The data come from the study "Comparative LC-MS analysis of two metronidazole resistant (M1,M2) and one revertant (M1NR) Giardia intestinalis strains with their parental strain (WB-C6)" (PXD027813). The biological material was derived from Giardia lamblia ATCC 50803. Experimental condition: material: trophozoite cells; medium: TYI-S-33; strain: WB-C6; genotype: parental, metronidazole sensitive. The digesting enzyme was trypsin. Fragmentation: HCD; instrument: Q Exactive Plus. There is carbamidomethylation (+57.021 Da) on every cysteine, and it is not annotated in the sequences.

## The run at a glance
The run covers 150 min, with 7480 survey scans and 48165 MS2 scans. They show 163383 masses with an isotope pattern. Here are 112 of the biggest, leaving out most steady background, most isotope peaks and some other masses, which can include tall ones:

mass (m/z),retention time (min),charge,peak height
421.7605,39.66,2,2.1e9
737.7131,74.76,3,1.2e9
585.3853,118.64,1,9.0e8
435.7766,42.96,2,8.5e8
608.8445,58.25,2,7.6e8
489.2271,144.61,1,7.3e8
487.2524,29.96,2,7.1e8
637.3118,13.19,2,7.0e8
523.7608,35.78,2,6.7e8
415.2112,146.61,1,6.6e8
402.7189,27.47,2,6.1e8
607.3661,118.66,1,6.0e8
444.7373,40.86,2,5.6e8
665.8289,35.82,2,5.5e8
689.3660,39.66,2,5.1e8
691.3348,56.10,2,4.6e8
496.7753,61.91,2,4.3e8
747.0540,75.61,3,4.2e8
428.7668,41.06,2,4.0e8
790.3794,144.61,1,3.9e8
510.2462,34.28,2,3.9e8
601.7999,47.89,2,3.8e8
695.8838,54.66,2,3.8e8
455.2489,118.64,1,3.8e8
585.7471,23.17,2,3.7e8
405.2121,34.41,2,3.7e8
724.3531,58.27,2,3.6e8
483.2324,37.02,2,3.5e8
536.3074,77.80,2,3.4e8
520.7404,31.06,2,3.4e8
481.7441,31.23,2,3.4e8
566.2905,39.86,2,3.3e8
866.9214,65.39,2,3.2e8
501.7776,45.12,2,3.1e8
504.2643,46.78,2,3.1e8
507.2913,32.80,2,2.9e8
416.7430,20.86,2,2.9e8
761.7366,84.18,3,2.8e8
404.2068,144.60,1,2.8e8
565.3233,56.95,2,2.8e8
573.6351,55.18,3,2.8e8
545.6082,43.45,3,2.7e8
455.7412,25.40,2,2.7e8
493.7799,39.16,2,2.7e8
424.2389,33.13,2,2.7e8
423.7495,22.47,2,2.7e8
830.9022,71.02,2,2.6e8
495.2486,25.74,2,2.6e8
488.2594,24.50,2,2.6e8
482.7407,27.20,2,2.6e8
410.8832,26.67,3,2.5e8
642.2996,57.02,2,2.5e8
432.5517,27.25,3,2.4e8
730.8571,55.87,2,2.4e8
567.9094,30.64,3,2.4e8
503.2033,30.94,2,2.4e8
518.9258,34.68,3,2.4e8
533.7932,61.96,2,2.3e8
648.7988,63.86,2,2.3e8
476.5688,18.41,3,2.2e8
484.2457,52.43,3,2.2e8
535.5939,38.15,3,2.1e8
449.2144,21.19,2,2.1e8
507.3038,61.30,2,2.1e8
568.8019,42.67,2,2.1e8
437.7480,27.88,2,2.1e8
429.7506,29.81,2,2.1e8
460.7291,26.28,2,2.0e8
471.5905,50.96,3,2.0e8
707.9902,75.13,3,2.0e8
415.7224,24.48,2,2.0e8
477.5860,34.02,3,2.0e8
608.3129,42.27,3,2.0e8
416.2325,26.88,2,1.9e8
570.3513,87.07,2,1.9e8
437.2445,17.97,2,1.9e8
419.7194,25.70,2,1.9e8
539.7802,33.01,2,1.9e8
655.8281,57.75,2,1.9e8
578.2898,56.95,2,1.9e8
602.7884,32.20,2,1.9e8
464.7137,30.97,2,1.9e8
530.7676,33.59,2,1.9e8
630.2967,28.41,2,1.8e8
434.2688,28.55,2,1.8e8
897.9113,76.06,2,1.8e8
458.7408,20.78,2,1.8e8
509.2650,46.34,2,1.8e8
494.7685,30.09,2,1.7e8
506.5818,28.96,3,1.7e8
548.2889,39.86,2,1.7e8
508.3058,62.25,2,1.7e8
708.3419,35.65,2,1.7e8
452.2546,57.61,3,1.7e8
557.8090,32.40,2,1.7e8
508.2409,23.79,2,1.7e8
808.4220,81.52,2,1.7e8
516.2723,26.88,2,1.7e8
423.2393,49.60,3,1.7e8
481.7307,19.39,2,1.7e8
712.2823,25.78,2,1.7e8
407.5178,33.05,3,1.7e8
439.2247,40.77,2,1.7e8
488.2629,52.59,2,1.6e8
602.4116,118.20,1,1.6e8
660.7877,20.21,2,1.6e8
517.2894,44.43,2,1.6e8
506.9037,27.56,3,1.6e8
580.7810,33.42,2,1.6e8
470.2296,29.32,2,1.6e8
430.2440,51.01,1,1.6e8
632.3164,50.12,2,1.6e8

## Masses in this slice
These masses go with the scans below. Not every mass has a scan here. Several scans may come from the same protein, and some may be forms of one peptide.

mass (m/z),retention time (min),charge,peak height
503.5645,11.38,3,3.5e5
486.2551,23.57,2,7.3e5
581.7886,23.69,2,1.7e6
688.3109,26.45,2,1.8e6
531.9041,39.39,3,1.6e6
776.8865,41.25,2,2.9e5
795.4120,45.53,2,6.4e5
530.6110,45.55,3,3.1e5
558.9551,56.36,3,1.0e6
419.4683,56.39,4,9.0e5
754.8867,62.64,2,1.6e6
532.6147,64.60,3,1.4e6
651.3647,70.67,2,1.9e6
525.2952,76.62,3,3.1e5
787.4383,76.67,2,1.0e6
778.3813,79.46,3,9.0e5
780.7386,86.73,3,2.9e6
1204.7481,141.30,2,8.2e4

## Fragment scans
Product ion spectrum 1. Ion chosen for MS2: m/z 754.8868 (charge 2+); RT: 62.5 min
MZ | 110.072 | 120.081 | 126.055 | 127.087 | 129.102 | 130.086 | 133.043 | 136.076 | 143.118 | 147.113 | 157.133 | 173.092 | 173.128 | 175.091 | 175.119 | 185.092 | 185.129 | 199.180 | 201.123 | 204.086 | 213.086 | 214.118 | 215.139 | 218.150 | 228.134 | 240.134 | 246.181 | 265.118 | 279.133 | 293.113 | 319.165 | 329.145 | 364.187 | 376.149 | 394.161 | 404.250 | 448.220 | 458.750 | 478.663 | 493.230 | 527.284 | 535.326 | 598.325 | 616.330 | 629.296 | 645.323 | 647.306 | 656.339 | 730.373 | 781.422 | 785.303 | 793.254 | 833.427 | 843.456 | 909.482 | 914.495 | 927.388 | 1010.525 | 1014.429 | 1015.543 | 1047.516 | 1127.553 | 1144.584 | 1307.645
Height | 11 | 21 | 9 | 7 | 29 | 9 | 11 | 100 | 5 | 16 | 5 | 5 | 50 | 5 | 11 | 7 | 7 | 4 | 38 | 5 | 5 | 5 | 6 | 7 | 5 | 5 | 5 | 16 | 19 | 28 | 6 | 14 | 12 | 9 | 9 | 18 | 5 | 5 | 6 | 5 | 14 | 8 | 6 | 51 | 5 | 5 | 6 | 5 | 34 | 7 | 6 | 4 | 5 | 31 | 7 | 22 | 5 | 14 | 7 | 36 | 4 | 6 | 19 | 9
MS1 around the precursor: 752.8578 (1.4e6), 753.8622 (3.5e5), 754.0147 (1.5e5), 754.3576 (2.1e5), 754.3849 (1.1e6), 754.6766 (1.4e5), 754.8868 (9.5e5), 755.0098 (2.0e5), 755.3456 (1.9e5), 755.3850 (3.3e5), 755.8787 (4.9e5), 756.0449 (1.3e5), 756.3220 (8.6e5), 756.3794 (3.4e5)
Top hit: SLYETALNPDGTVK selected as M+1 (0.99)
Source protein: Uncharacterized protein (GL50803_003158, A8BSQ6)
Annotated peaks: [(129.102, "y1-H2O"), (130.086, "y1-NH3"), (136.076, "imm Y"), (147.113, "y1"), (157.133, "internal AL-CO"), (173.092, "internal TA"), (173.128, "a2"), (185.092, "internal PD-CO"), (185.129, "internal AL"), (201.123, "b2"), (213.086, "internal PD"), (228.134, "internal LN"), (246.181, "y2"), (265.118, "internal YE-CO"), (293.113, "internal YE"), (364.187, "b3"), (376.149, "internal YET-H2O"), (394.161, "internal YET"), (404.250, "y4"), (493.230, "b4"), (598.325, "y6-H2O"), (616.330, "y6"), (645.323, "y12-H2O^2"), (647.306, "b6-H2O"), (730.373, "y7"), (843.456, "y8"), (914.495, "y9"), (1015.543, "y10"), (1127.553, "y11-NH3"), (1144.584, "y11"), (1307.645, "y12")]

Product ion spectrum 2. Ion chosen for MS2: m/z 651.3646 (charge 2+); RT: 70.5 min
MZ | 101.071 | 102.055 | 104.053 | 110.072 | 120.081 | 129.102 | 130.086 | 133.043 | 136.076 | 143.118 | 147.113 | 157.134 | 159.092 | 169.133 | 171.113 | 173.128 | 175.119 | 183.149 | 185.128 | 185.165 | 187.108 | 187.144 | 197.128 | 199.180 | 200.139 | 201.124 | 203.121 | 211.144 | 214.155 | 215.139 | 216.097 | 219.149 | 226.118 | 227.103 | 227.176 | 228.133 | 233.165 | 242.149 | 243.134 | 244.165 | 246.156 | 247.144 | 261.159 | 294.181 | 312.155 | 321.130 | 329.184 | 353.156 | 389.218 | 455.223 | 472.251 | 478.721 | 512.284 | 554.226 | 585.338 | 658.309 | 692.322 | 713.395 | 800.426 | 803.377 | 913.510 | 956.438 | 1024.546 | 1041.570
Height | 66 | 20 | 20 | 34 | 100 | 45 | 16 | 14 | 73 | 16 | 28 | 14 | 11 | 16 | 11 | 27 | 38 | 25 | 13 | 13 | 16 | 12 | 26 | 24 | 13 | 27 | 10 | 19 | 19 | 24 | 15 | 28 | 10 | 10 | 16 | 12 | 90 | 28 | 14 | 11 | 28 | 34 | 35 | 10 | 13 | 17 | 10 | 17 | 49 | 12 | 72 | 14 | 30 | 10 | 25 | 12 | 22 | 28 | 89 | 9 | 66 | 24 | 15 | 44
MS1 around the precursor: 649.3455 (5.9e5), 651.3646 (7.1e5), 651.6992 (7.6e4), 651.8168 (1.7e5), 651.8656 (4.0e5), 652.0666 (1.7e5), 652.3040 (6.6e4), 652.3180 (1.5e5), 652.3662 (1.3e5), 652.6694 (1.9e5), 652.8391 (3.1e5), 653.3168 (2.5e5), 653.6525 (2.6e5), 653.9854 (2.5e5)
Top hit: FIQLSQLPEAR (0.99)
Source protein: Coatomer alpha subunit (GL50803_0011953, A8B4T8)
Annotated peaks: [(101.071, "imm Q"), (102.055, "imm E"), (120.081, "imm F"), (173.128, "internal LS-CO"), (175.119, "y1"), (183.149, "internal LP-CO"), (201.124, "internal LS"), (211.144, "internal LP"), (214.155, "internal IQ-CO"), (216.097, "internal SQ"), (227.103, "internal PE"), (233.165, "a2"), (242.149, "internal IQ"), (246.156, "y2"), (261.159, "b2"), (329.184, "internal QLS"), (389.218, "b3"), (455.223, "y4-NH3"), (472.251, "y4"), (512.284, "y9-H2O^2"), (585.338, "y5"), (713.395, "y6"), (800.426, "y7"), (913.510, "y8"), (1024.546, "y9-NH3"), (1041.570, "y9")]

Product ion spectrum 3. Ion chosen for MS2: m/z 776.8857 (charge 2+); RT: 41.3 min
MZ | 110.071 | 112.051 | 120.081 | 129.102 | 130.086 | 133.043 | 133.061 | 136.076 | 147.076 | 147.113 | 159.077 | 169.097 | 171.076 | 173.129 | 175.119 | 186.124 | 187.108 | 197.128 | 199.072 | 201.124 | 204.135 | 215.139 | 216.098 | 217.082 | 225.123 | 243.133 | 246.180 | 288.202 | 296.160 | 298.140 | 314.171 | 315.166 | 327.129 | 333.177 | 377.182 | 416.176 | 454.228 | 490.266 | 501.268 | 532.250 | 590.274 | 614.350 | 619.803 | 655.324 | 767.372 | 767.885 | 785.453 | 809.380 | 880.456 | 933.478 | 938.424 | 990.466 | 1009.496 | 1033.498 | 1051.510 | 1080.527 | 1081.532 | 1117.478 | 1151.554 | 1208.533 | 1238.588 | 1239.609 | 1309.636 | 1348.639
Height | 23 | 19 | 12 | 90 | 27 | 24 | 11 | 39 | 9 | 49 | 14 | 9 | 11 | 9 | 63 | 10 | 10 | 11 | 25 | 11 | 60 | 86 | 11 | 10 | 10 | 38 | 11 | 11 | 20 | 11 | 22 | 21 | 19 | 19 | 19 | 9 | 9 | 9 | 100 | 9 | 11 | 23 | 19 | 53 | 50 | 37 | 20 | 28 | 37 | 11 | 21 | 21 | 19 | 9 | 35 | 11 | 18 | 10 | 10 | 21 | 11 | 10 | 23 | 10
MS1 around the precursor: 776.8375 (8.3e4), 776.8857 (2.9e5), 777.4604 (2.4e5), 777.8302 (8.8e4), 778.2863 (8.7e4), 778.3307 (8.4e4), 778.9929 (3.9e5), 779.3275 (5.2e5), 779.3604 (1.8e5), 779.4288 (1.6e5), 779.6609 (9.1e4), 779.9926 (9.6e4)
Top hit: EIASAAEHELPAEGK selected as M+1 (0.99)
Source protein: Coatomer alpha subunit (GL50803_0011953, A8B4T8)
Annotated peaks: [(110.071, "imm H"), (129.102, "y1-H2O"), (130.086, "y1-NH3"), (147.113, "y1"), (159.077, "internal AS"), (169.097, "internal PA"), (186.124, "y2-H2O"), (187.108, "y2-NH3"), (204.135, "y2"), (215.139, "a2"), (225.123, "b2-H2O"), (243.133, "b2"), (296.160, "b3-H2O"), (298.140, "internal PAE"), (314.171, "b3"), (315.166, "y3-H2O"), (333.177, "y3"), (454.228, "b5-H2O"), (501.268, "y5"), (532.250, "y10-NH3^2"), (614.350, "y6"), (619.803, "y12^2"), (655.324, "y13^2"), (767.372, "p-H2O^2"), (809.380, "b8"), (880.456, "y8"), (938.424, "b9"), (1009.496, "y9"), (1033.498, "b10-H2O"), (1051.510, "b10"), (1080.527, "y10"), (1081.532, "y10 isotope"), (1238.588, "y12"), (1309.636, "y13"), (1348.639, "b13")]

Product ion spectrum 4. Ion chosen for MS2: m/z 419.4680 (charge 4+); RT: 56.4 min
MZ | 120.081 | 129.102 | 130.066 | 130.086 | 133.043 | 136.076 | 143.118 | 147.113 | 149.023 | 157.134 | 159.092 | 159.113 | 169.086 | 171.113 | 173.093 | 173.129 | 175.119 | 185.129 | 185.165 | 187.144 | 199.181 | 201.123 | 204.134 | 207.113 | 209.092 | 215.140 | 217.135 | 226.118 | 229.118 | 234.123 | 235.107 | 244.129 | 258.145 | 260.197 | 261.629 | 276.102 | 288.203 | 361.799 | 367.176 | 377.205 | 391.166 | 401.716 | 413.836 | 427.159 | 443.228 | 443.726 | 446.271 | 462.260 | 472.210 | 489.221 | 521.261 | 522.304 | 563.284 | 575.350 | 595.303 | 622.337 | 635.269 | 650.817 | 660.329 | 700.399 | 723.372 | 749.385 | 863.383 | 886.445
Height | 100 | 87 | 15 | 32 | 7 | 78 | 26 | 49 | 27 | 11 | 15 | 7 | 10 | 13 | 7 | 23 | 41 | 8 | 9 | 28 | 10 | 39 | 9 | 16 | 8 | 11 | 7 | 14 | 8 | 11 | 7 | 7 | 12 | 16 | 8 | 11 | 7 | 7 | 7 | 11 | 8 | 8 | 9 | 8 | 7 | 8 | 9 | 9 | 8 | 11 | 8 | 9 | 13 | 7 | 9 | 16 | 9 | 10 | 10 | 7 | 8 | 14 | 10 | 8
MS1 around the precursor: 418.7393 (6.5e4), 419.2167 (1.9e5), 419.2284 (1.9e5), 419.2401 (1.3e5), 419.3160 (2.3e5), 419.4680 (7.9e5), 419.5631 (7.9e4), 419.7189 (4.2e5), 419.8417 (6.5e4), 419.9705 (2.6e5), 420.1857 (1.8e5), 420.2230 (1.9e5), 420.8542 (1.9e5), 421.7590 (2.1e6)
Top hit: IDKEGVFHSVWTEK (0.99)
Source protein: 6-phosphogluconate dehydrogenase, decarboxylating (GL50803_0014759, A8BWM8)
Annotated peaks: [(120.081, "imm F"), (129.102, "y1-H2O"), (130.086, "y1-NH3"), (147.113, "y1"), (159.092, "imm W"), (201.123, "a2"), (229.118, "b2"), (258.145, "y2-H2O"), (377.205, "y3"), (443.726, "y7^2"), (521.261, "y13^3"), (563.284, "y4"), (595.303, "y10^2"), (650.817, "y11-H2O^2"), (749.385, "y6"), (886.445, "y7")]

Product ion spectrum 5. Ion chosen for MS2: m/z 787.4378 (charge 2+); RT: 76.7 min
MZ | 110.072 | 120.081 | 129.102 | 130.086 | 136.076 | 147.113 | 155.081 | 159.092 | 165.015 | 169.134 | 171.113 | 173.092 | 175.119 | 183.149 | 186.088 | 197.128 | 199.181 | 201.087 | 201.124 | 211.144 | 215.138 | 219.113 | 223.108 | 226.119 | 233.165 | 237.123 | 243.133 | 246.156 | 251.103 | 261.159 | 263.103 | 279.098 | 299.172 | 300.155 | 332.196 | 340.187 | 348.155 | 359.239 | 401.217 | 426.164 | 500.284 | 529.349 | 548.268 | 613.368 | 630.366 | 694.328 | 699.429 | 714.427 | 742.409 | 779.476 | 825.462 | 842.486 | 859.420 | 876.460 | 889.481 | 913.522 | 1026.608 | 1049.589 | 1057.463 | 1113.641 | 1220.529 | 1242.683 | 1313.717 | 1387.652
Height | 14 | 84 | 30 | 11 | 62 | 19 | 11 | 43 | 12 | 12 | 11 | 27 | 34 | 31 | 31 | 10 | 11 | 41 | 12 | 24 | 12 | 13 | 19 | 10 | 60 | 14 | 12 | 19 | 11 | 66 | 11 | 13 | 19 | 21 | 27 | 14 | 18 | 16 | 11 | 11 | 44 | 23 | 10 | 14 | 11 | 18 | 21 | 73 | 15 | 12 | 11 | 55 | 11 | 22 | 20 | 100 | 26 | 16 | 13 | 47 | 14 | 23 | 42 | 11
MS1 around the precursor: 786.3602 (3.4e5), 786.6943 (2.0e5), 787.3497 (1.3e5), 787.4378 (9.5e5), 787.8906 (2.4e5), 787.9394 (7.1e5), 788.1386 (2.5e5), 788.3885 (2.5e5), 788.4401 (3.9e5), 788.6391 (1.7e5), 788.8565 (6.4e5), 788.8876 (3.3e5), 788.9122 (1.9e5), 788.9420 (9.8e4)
Top hit: IFAESLAQGQGLIAR (0.99)
Source protein: Coatomer alpha subunit (GL50803_0011953, A8B4T8)
Annotated peaks: [(120.081, "imm F"), (171.113, "internal GL"), (173.092, "internal AE-CO"), (175.119, "y1"), (186.088, "internal QG"), (201.087, "internal AE"), (201.124, "internal SL"), (219.113, "internal FA"), (233.165, "a2"), (246.156, "y2"), (261.159, "b2"), (299.172, "internal QGL"), (332.196, "b3"), (348.155, "internal FAE"), (359.239, "y3"), (529.349, "y5"), (548.268, "b5"), (714.427, "y7"), (825.462, "y8-NH3"), (842.486, "y8"), (913.522, "y9"), (1026.608, "y10"), (1113.641, "y11"), (1242.683, "y12"), (1313.717, "y13")]

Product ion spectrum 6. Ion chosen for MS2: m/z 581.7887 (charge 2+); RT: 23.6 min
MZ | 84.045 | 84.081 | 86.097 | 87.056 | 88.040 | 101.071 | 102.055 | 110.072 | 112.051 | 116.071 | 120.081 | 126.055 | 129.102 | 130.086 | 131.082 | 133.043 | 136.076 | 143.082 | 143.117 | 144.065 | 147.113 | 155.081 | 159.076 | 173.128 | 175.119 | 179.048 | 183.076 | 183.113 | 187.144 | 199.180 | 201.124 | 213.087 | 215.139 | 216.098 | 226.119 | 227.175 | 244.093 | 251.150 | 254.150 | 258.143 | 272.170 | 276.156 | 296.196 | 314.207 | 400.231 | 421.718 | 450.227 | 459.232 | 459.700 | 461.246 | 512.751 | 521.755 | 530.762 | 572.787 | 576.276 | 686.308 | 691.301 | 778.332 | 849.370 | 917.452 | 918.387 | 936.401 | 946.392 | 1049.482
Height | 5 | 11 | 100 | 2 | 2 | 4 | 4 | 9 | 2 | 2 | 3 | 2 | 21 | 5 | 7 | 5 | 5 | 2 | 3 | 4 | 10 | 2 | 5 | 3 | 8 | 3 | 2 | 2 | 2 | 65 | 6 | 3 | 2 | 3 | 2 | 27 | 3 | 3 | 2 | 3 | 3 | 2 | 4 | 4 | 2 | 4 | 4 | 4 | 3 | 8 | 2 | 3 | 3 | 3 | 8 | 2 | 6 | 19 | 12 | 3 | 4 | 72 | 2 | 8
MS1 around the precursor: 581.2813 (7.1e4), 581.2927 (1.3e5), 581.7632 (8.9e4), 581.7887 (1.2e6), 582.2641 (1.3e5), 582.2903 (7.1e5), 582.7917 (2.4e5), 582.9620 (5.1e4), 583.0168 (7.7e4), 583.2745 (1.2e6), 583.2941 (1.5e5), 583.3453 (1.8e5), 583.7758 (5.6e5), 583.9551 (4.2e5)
Top hit: ILSASDDNTAR (0.99)
Source protein: Coatomer alpha subunit (GL50803_0011953, A8B4T8)
Annotated peaks: [(86.097, "imm L/I"), (87.056, "imm N"), (88.040, "imm D"), (131.082, "internal SA-CO"), (159.076, "internal SA"), (173.128, "internal LS-CO"), (175.119, "y1"), (183.113, "internal LS-H2O"), (199.180, "a2"), (201.124, "internal LS"), (216.098, "internal NT"), (227.175, "b2"), (296.196, "b3-H2O"), (314.207, "b3"), (459.700, "y9-H2O^2"), (461.246, "y4"), (572.787, "p-H2O^2"), (576.276, "y5"), (691.301, "y6"), (778.332, "y7"), (849.370, "y8"), (918.387, "y9-H2O"), (936.401, "y9"), (1049.482, "y10")]

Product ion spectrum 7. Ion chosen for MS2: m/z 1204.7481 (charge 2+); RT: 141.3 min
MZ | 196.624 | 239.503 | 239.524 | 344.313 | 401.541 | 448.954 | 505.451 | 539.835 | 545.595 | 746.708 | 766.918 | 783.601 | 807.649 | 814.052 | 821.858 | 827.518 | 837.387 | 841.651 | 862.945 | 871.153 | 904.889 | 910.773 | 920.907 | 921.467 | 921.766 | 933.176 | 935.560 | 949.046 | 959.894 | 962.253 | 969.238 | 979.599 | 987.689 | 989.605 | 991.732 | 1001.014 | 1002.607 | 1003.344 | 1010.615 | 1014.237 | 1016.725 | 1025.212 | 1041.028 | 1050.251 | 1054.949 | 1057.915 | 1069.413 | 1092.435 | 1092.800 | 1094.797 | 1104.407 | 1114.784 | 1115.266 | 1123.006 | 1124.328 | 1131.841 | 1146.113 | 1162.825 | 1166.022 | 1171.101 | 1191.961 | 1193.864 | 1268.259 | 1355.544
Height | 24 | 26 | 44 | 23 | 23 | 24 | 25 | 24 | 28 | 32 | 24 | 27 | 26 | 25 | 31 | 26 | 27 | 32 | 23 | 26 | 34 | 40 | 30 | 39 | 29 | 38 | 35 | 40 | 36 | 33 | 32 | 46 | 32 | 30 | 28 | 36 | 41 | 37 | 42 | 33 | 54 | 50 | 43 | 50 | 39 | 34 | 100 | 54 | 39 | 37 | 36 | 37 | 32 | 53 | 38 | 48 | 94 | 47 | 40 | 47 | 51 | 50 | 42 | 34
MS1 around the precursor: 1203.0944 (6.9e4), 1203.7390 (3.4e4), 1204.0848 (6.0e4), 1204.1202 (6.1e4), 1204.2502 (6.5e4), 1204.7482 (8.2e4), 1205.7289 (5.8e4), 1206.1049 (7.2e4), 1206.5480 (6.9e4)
Top hit: unidentified

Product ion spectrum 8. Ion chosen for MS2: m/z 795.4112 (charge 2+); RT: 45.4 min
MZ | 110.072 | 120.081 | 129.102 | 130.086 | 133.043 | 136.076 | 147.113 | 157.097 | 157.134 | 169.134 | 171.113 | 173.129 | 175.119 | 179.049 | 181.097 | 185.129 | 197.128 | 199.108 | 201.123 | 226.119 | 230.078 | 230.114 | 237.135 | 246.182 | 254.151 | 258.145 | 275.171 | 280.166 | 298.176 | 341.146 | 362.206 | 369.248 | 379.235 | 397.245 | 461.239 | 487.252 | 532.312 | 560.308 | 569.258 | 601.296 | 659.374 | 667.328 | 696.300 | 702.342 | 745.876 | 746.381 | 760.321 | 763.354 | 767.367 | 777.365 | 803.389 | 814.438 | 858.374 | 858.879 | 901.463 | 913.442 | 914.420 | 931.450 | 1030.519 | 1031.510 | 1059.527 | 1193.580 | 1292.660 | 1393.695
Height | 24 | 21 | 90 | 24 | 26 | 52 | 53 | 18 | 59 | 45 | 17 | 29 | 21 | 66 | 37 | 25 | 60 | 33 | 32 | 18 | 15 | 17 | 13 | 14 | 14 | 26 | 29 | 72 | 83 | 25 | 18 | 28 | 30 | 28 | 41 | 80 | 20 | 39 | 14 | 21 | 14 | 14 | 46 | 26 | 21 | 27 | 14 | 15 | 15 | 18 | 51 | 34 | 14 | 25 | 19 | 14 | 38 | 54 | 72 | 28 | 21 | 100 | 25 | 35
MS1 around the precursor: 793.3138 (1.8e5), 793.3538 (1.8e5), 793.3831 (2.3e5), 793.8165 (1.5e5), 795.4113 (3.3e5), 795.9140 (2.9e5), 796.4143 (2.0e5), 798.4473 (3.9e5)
Top hit: VPTVYVQTTNPDQK (0.99)
Source protein: Uncharacterized protein (GL50803_003158, A8BSQ6)
Annotated peaks: [(129.102, "y1-H2O"), (130.086, "y1-NH3"), (136.076, "imm Y"), (147.113, "y1"), (169.134, "a2"), (171.113, "internal PT-CO"), (173.129, "internal TV-CO"), (181.097, "internal PT-H2O"), (197.128, "b2"), (199.108, "internal PT"), (201.123, "internal TV"), (230.114, "internal QT"), (258.145, "y2-NH3"), (275.171, "y2"), (280.166, "b3-H2O"), (298.176, "b3"), (341.146, "internal PDQ"), (362.206, "internal VYV"), (369.248, "a4"), (379.235, "b4-H2O"), (397.245, "b4"), (461.239, "internal PTVY"), (487.252, "y4"), (532.312, "a5"), (560.308, "b5"), (601.296, "y5"), (659.374, "b6"), (702.342, "y6"), (745.876, "y13^2"), (746.381, "y13^2 isotope"), (803.389, "y7"), (913.442, "y8-H2O"), (914.420, "y8-NH3"), (931.450, "y8"), (1030.519, "y9"), (1193.580, "y10"), (1292.660, "y11"), (1393.695, "y12")]

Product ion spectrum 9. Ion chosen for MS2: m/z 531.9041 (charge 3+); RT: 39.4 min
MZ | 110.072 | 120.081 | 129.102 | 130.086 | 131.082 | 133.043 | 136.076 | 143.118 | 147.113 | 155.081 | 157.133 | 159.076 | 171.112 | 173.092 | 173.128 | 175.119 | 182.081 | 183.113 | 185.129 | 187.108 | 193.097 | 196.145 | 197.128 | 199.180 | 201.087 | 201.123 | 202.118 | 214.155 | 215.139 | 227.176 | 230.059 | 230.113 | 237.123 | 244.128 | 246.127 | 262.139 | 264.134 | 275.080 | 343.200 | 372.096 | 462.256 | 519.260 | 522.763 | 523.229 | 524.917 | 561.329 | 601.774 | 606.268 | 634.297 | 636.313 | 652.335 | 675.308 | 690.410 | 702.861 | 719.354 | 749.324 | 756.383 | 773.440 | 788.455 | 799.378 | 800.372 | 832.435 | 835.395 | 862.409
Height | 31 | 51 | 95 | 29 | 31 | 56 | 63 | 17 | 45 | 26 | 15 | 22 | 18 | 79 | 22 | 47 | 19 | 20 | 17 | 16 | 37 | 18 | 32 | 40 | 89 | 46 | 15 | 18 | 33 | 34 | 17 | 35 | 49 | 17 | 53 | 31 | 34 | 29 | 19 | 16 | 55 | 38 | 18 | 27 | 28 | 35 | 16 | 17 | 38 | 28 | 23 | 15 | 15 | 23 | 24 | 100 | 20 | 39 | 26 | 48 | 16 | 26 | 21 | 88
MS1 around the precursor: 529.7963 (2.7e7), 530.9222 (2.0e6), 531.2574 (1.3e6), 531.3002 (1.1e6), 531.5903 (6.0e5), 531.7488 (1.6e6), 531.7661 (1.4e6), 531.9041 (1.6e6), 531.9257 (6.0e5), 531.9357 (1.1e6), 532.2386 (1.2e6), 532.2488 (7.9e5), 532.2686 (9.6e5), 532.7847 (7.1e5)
Top hit: CISYCGPGGAGHMVK (0.60)
Source protein: 6-phosphogluconate dehydrogenase, decarboxylating (GL50803_0014759, A8BWM8), if the peptide is right
Annotated peaks: [(110.072, "imm H"), (129.102, "y1-H2O"), (130.086, "y1-NH3"), (133.043, "a1"), (136.076, "imm Y"), (147.113, "y1"), (246.127, "a2"), (756.383, "y8")]

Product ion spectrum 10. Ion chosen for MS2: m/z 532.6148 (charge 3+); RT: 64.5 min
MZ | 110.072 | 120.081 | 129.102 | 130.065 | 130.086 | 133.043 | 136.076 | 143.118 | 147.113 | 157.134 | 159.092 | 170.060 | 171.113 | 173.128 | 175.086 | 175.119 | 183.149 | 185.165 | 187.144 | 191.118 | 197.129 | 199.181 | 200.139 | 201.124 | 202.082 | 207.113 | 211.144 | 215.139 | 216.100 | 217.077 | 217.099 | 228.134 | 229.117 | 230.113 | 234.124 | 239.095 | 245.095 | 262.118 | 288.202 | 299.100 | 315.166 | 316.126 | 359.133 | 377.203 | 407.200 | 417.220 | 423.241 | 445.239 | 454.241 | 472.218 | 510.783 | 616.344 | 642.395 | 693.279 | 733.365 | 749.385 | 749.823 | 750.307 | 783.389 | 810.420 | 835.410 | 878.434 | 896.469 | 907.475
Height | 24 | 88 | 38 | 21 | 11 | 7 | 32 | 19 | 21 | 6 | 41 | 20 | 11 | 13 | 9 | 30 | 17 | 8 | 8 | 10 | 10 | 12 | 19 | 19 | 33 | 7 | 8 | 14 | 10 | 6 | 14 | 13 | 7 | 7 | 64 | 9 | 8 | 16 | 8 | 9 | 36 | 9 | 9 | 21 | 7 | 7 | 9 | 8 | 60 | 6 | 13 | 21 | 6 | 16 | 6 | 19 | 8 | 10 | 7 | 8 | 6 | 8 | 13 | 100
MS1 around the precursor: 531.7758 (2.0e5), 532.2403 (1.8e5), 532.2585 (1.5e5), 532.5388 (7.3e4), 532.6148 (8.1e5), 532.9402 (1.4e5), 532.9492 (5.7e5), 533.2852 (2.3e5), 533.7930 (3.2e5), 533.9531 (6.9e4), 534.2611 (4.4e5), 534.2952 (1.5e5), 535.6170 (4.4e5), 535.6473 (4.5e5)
Top hit: NFSNLIPGHGGVIDR (0.99)
Source protein: phosphatidate cytidylyltransferase (GL50803_0016906, A8BHQ9)
Annotated peaks: [(110.072, "imm H"), (120.081, "imm F"), (175.119, "y1"), (183.149, "internal IP-CO"), (200.139, "internal NL-CO"), (201.124, "internal ID-CO"), (202.082, "internal SN"), (211.144, "internal IP"), (228.134, "internal NL"), (229.117, "internal ID"), (234.124, "a2"), (245.095, "b2-NH3"), (262.118, "b2"), (315.166, "internal SNL"), (377.203, "y7^2"), (445.239, "y9-H2O^2"), (454.241, "y9^2"), (510.783, "y10^2"), (616.344, "y6"), (810.420, "y8"), (907.475, "y9")]

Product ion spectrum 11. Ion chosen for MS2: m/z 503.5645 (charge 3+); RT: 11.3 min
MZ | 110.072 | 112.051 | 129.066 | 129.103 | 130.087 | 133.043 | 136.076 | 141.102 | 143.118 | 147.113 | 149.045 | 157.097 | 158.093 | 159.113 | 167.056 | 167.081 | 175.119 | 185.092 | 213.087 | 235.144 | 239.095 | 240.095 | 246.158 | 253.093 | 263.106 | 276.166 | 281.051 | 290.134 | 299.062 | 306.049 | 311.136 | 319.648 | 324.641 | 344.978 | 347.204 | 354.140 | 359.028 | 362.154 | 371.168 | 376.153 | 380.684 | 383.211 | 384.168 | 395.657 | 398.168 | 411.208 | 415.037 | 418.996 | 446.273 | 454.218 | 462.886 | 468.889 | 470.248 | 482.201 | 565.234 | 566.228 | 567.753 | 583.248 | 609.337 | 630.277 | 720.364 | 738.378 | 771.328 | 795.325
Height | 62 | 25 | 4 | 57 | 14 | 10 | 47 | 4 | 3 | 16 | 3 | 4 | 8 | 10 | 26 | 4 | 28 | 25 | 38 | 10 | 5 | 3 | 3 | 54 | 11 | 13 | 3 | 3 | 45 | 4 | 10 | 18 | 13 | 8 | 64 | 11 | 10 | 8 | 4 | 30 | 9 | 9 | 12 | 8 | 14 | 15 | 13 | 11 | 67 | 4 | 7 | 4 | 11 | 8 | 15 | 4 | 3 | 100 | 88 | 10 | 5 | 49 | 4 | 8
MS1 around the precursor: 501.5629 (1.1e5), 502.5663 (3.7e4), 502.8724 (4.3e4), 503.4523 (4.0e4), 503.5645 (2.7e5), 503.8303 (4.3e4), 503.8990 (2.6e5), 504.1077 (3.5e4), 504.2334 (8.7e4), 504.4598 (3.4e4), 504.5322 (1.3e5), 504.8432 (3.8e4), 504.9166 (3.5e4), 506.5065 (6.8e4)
Top hit: unknown

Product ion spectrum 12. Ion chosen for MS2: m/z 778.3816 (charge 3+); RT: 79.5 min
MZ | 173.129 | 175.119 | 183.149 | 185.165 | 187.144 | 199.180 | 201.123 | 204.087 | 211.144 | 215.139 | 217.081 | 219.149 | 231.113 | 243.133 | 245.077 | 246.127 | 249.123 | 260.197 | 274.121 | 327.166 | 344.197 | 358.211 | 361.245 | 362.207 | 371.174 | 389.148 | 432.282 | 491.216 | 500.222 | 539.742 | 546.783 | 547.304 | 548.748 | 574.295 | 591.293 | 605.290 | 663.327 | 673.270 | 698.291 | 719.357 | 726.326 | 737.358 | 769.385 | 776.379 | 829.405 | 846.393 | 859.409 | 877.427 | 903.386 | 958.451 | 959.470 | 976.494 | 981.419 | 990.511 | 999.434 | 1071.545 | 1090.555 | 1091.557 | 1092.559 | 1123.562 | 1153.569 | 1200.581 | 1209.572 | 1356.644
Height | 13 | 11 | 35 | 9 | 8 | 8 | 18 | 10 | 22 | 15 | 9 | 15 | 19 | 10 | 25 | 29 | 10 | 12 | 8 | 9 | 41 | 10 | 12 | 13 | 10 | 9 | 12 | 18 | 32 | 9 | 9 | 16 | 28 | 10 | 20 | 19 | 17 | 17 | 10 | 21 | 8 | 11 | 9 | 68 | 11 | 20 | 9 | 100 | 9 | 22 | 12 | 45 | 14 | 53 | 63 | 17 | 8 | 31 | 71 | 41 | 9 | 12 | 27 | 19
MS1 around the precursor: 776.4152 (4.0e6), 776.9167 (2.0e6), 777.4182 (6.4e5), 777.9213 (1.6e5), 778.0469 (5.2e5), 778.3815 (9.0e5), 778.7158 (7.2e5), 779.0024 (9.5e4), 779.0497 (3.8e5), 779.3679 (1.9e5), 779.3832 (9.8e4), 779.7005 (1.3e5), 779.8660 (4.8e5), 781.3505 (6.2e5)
Top hit: CIDFHPTQPLFVTGGDDATIK selected as M+1 (0.99)
Source protein: Coatomer alpha subunit (GL50803_0011953, A8B4T8)
Annotated peaks: [(173.129, "internal VT-CO"), (183.149, "internal PL-CO"), (187.144, "internal TI-CO"), (201.123, "internal VT"), (211.144, "internal PL"), (215.139, "internal TI"), (246.127, "a2"), (260.197, "y2"), (274.121, "b2"), (327.166, "internal PTQ"), (358.211, "internal PLF"), (361.245, "y3"), (389.148, "b3"), (432.282, "y4"), (491.216, "b8-H2O^2"), (500.222, "b8^2"), (539.742, "b9-H2O^2"), (547.304, "y5"), (548.748, "b9^2"), (605.290, "b10^2"), (673.270, "b5"), (719.357, "y7"), (776.379, "y8"), (859.409, "y9-H2O"), (877.427, "y9"), (959.470, "y10-NH3"), (976.494, "y10"), (981.419, "b8-H2O"), (999.434, "b8"), (1123.562, "y11"), (1209.572, "b10"), (1356.644, "b11")]

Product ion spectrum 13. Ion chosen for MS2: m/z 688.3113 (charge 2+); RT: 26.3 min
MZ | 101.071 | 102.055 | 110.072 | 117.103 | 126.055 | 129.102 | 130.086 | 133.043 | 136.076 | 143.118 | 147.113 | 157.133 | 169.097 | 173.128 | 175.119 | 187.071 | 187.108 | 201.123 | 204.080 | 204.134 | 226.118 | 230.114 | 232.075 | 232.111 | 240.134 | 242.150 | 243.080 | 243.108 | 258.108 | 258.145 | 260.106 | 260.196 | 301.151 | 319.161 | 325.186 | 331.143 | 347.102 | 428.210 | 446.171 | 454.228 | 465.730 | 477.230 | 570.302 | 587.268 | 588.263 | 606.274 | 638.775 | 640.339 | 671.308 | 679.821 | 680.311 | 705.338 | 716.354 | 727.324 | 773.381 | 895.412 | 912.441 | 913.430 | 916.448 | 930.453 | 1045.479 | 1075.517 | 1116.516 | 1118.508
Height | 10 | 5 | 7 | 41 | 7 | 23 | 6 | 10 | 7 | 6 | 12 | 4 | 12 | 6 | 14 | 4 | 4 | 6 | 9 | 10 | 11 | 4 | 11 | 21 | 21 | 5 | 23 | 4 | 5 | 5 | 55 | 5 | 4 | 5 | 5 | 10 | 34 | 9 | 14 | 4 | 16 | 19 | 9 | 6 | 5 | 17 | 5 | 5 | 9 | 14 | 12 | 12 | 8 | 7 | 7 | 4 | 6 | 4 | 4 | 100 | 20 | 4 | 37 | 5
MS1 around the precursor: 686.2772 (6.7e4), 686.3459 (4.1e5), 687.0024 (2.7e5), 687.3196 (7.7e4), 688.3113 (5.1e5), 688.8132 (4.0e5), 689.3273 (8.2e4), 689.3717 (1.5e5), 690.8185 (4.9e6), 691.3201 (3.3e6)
Top hit: VCADPQVEGTDGK (0.99)
Source protein: 6-phosphogluconate dehydrogenase, decarboxylating (GL50803_0014759, A8BWM8)
Annotated peaks: [(101.071, "imm Q"), (102.055, "imm E"), (129.102, "y1-H2O"), (130.086, "y1-NH3"), (133.043, "imm C(cam)"), (147.113, "y1"), (187.071, "internal AD"), (187.108, "y2-NH3"), (204.080, "internal CA-CO"), (204.134, "y2"), (226.118, "internal PQ"), (232.075, "internal CA"), (232.111, "a2"), (260.106, "b2"), (301.151, "y3-H2O"), (319.161, "y3"), (325.186, "internal PQV"), (331.143, "b3"), (347.102, "internal CAD"), (446.171, "b4"), (454.228, "internal PQVE"), (465.730, "y9^2"), (477.230, "y5"), (588.263, "y6-H2O"), (606.274, "y6"), (638.775, "y12^2"), (705.338, "y7"), (912.441, "y9-H2O"), (913.430, "y9-NH3"), (930.453, "y9"), (1045.479, "y10"), (1116.516, "y11")]

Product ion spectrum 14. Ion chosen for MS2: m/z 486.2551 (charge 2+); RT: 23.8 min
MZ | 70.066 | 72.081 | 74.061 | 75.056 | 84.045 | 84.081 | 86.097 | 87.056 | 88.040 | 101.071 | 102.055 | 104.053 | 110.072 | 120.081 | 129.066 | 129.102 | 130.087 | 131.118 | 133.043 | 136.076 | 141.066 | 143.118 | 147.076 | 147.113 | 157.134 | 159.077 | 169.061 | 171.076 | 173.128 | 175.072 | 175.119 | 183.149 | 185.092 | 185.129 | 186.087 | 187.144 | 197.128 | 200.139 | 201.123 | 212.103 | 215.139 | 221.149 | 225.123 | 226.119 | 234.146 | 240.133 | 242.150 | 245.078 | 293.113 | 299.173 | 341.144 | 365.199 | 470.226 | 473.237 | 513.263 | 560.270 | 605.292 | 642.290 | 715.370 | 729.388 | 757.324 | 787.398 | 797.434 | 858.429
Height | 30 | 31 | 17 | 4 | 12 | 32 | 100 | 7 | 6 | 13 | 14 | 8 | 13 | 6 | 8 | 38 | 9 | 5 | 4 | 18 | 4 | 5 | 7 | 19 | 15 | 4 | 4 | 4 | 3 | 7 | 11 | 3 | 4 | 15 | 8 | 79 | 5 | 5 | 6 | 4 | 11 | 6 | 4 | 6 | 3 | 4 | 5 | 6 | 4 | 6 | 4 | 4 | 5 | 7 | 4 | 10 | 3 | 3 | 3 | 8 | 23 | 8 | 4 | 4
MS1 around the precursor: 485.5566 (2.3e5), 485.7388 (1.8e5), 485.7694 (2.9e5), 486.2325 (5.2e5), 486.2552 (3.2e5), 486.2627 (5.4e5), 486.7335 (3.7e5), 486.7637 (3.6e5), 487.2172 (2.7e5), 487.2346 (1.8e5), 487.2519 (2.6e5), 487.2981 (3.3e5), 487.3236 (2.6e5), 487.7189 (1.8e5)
Top hit: not identified

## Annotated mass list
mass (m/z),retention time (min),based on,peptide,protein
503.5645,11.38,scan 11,no label,-
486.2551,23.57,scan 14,no label,-
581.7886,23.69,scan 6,ILSASDDNTAR,Coatomer alpha subunit (A8B4T8)
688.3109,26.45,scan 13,VCADPQVEGTDGK,"6-phosphogluconate dehydrogenase, decarboxylating (A8BWM8)"
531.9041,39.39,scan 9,CISYCGPGGAGHMVK (uncertain),"6-phosphogluconate dehydrogenase, decarboxylating (A8BWM8), if the peptide is right"
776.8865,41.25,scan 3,EIASAAEHELPAEGK selected as M+1,Coatomer alpha subunit (A8B4T8)
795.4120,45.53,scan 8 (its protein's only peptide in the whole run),VPTVYVQTTNPDQK,Uncharacterized protein (A8BSQ6) (rests on one peptide)
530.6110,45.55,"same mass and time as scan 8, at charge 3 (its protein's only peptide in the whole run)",VPTVYVQTTNPDQK,Uncharacterized protein (A8BSQ6) (rests on one peptide)
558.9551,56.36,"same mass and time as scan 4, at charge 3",IDKEGVFHSVWTEK,"6-phosphogluconate dehydrogenase, decarboxylating (A8BWM8)"
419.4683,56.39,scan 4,IDKEGVFHSVWTEK,"6-phosphogluconate dehydrogenase, decarboxylating (A8BWM8)"
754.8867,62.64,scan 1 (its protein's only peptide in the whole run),SLYETALNPDGTVK selected as M+1,Uncharacterized protein (A8BSQ6) (rests on one peptide)
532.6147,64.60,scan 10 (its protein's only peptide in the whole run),NFSNLIPGHGGVIDR,phosphatidate cytidylyltransferase (A8BHQ9) (rests on one peptide)
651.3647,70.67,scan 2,FIQLSQLPEAR,Coatomer alpha subunit (A8B4T8)
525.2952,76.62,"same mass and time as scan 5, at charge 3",IFAESLAQGQGLIAR,Coatomer alpha subunit (A8B4T8)
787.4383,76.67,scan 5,IFAESLAQGQGLIAR,Coatomer alpha subunit (A8B4T8)
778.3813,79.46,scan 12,CIDFHPTQPLFVTGGDDATIK selected as M+1,Coatomer alpha subunit (A8B4T8)
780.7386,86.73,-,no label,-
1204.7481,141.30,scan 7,no label,-

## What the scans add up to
- Scans 1 and 8: 2 peptides of Uncharacterized protein (GL50803_003158, A8BSQ6). These scans cover residues 23-36 and 42-55 of its 197 residues.
- Scans 2, 3, 5, 6 and 12: 5 peptides of Coatomer alpha subunit (GL50803_0011953, A8B4T8). These scans cover residues 57-77, 110-120, 777-791, 921-935 and 1187-1197 of its 1277 residues.
- Scans 4 and 13: 2 peptides of 6-phosphogluconate dehydrogenase, decarboxylating (GL50803_0014759, A8BWM8). These scans cover residues 157-169 and 458-471 of its 471 residues. Scan 9 may belong here too.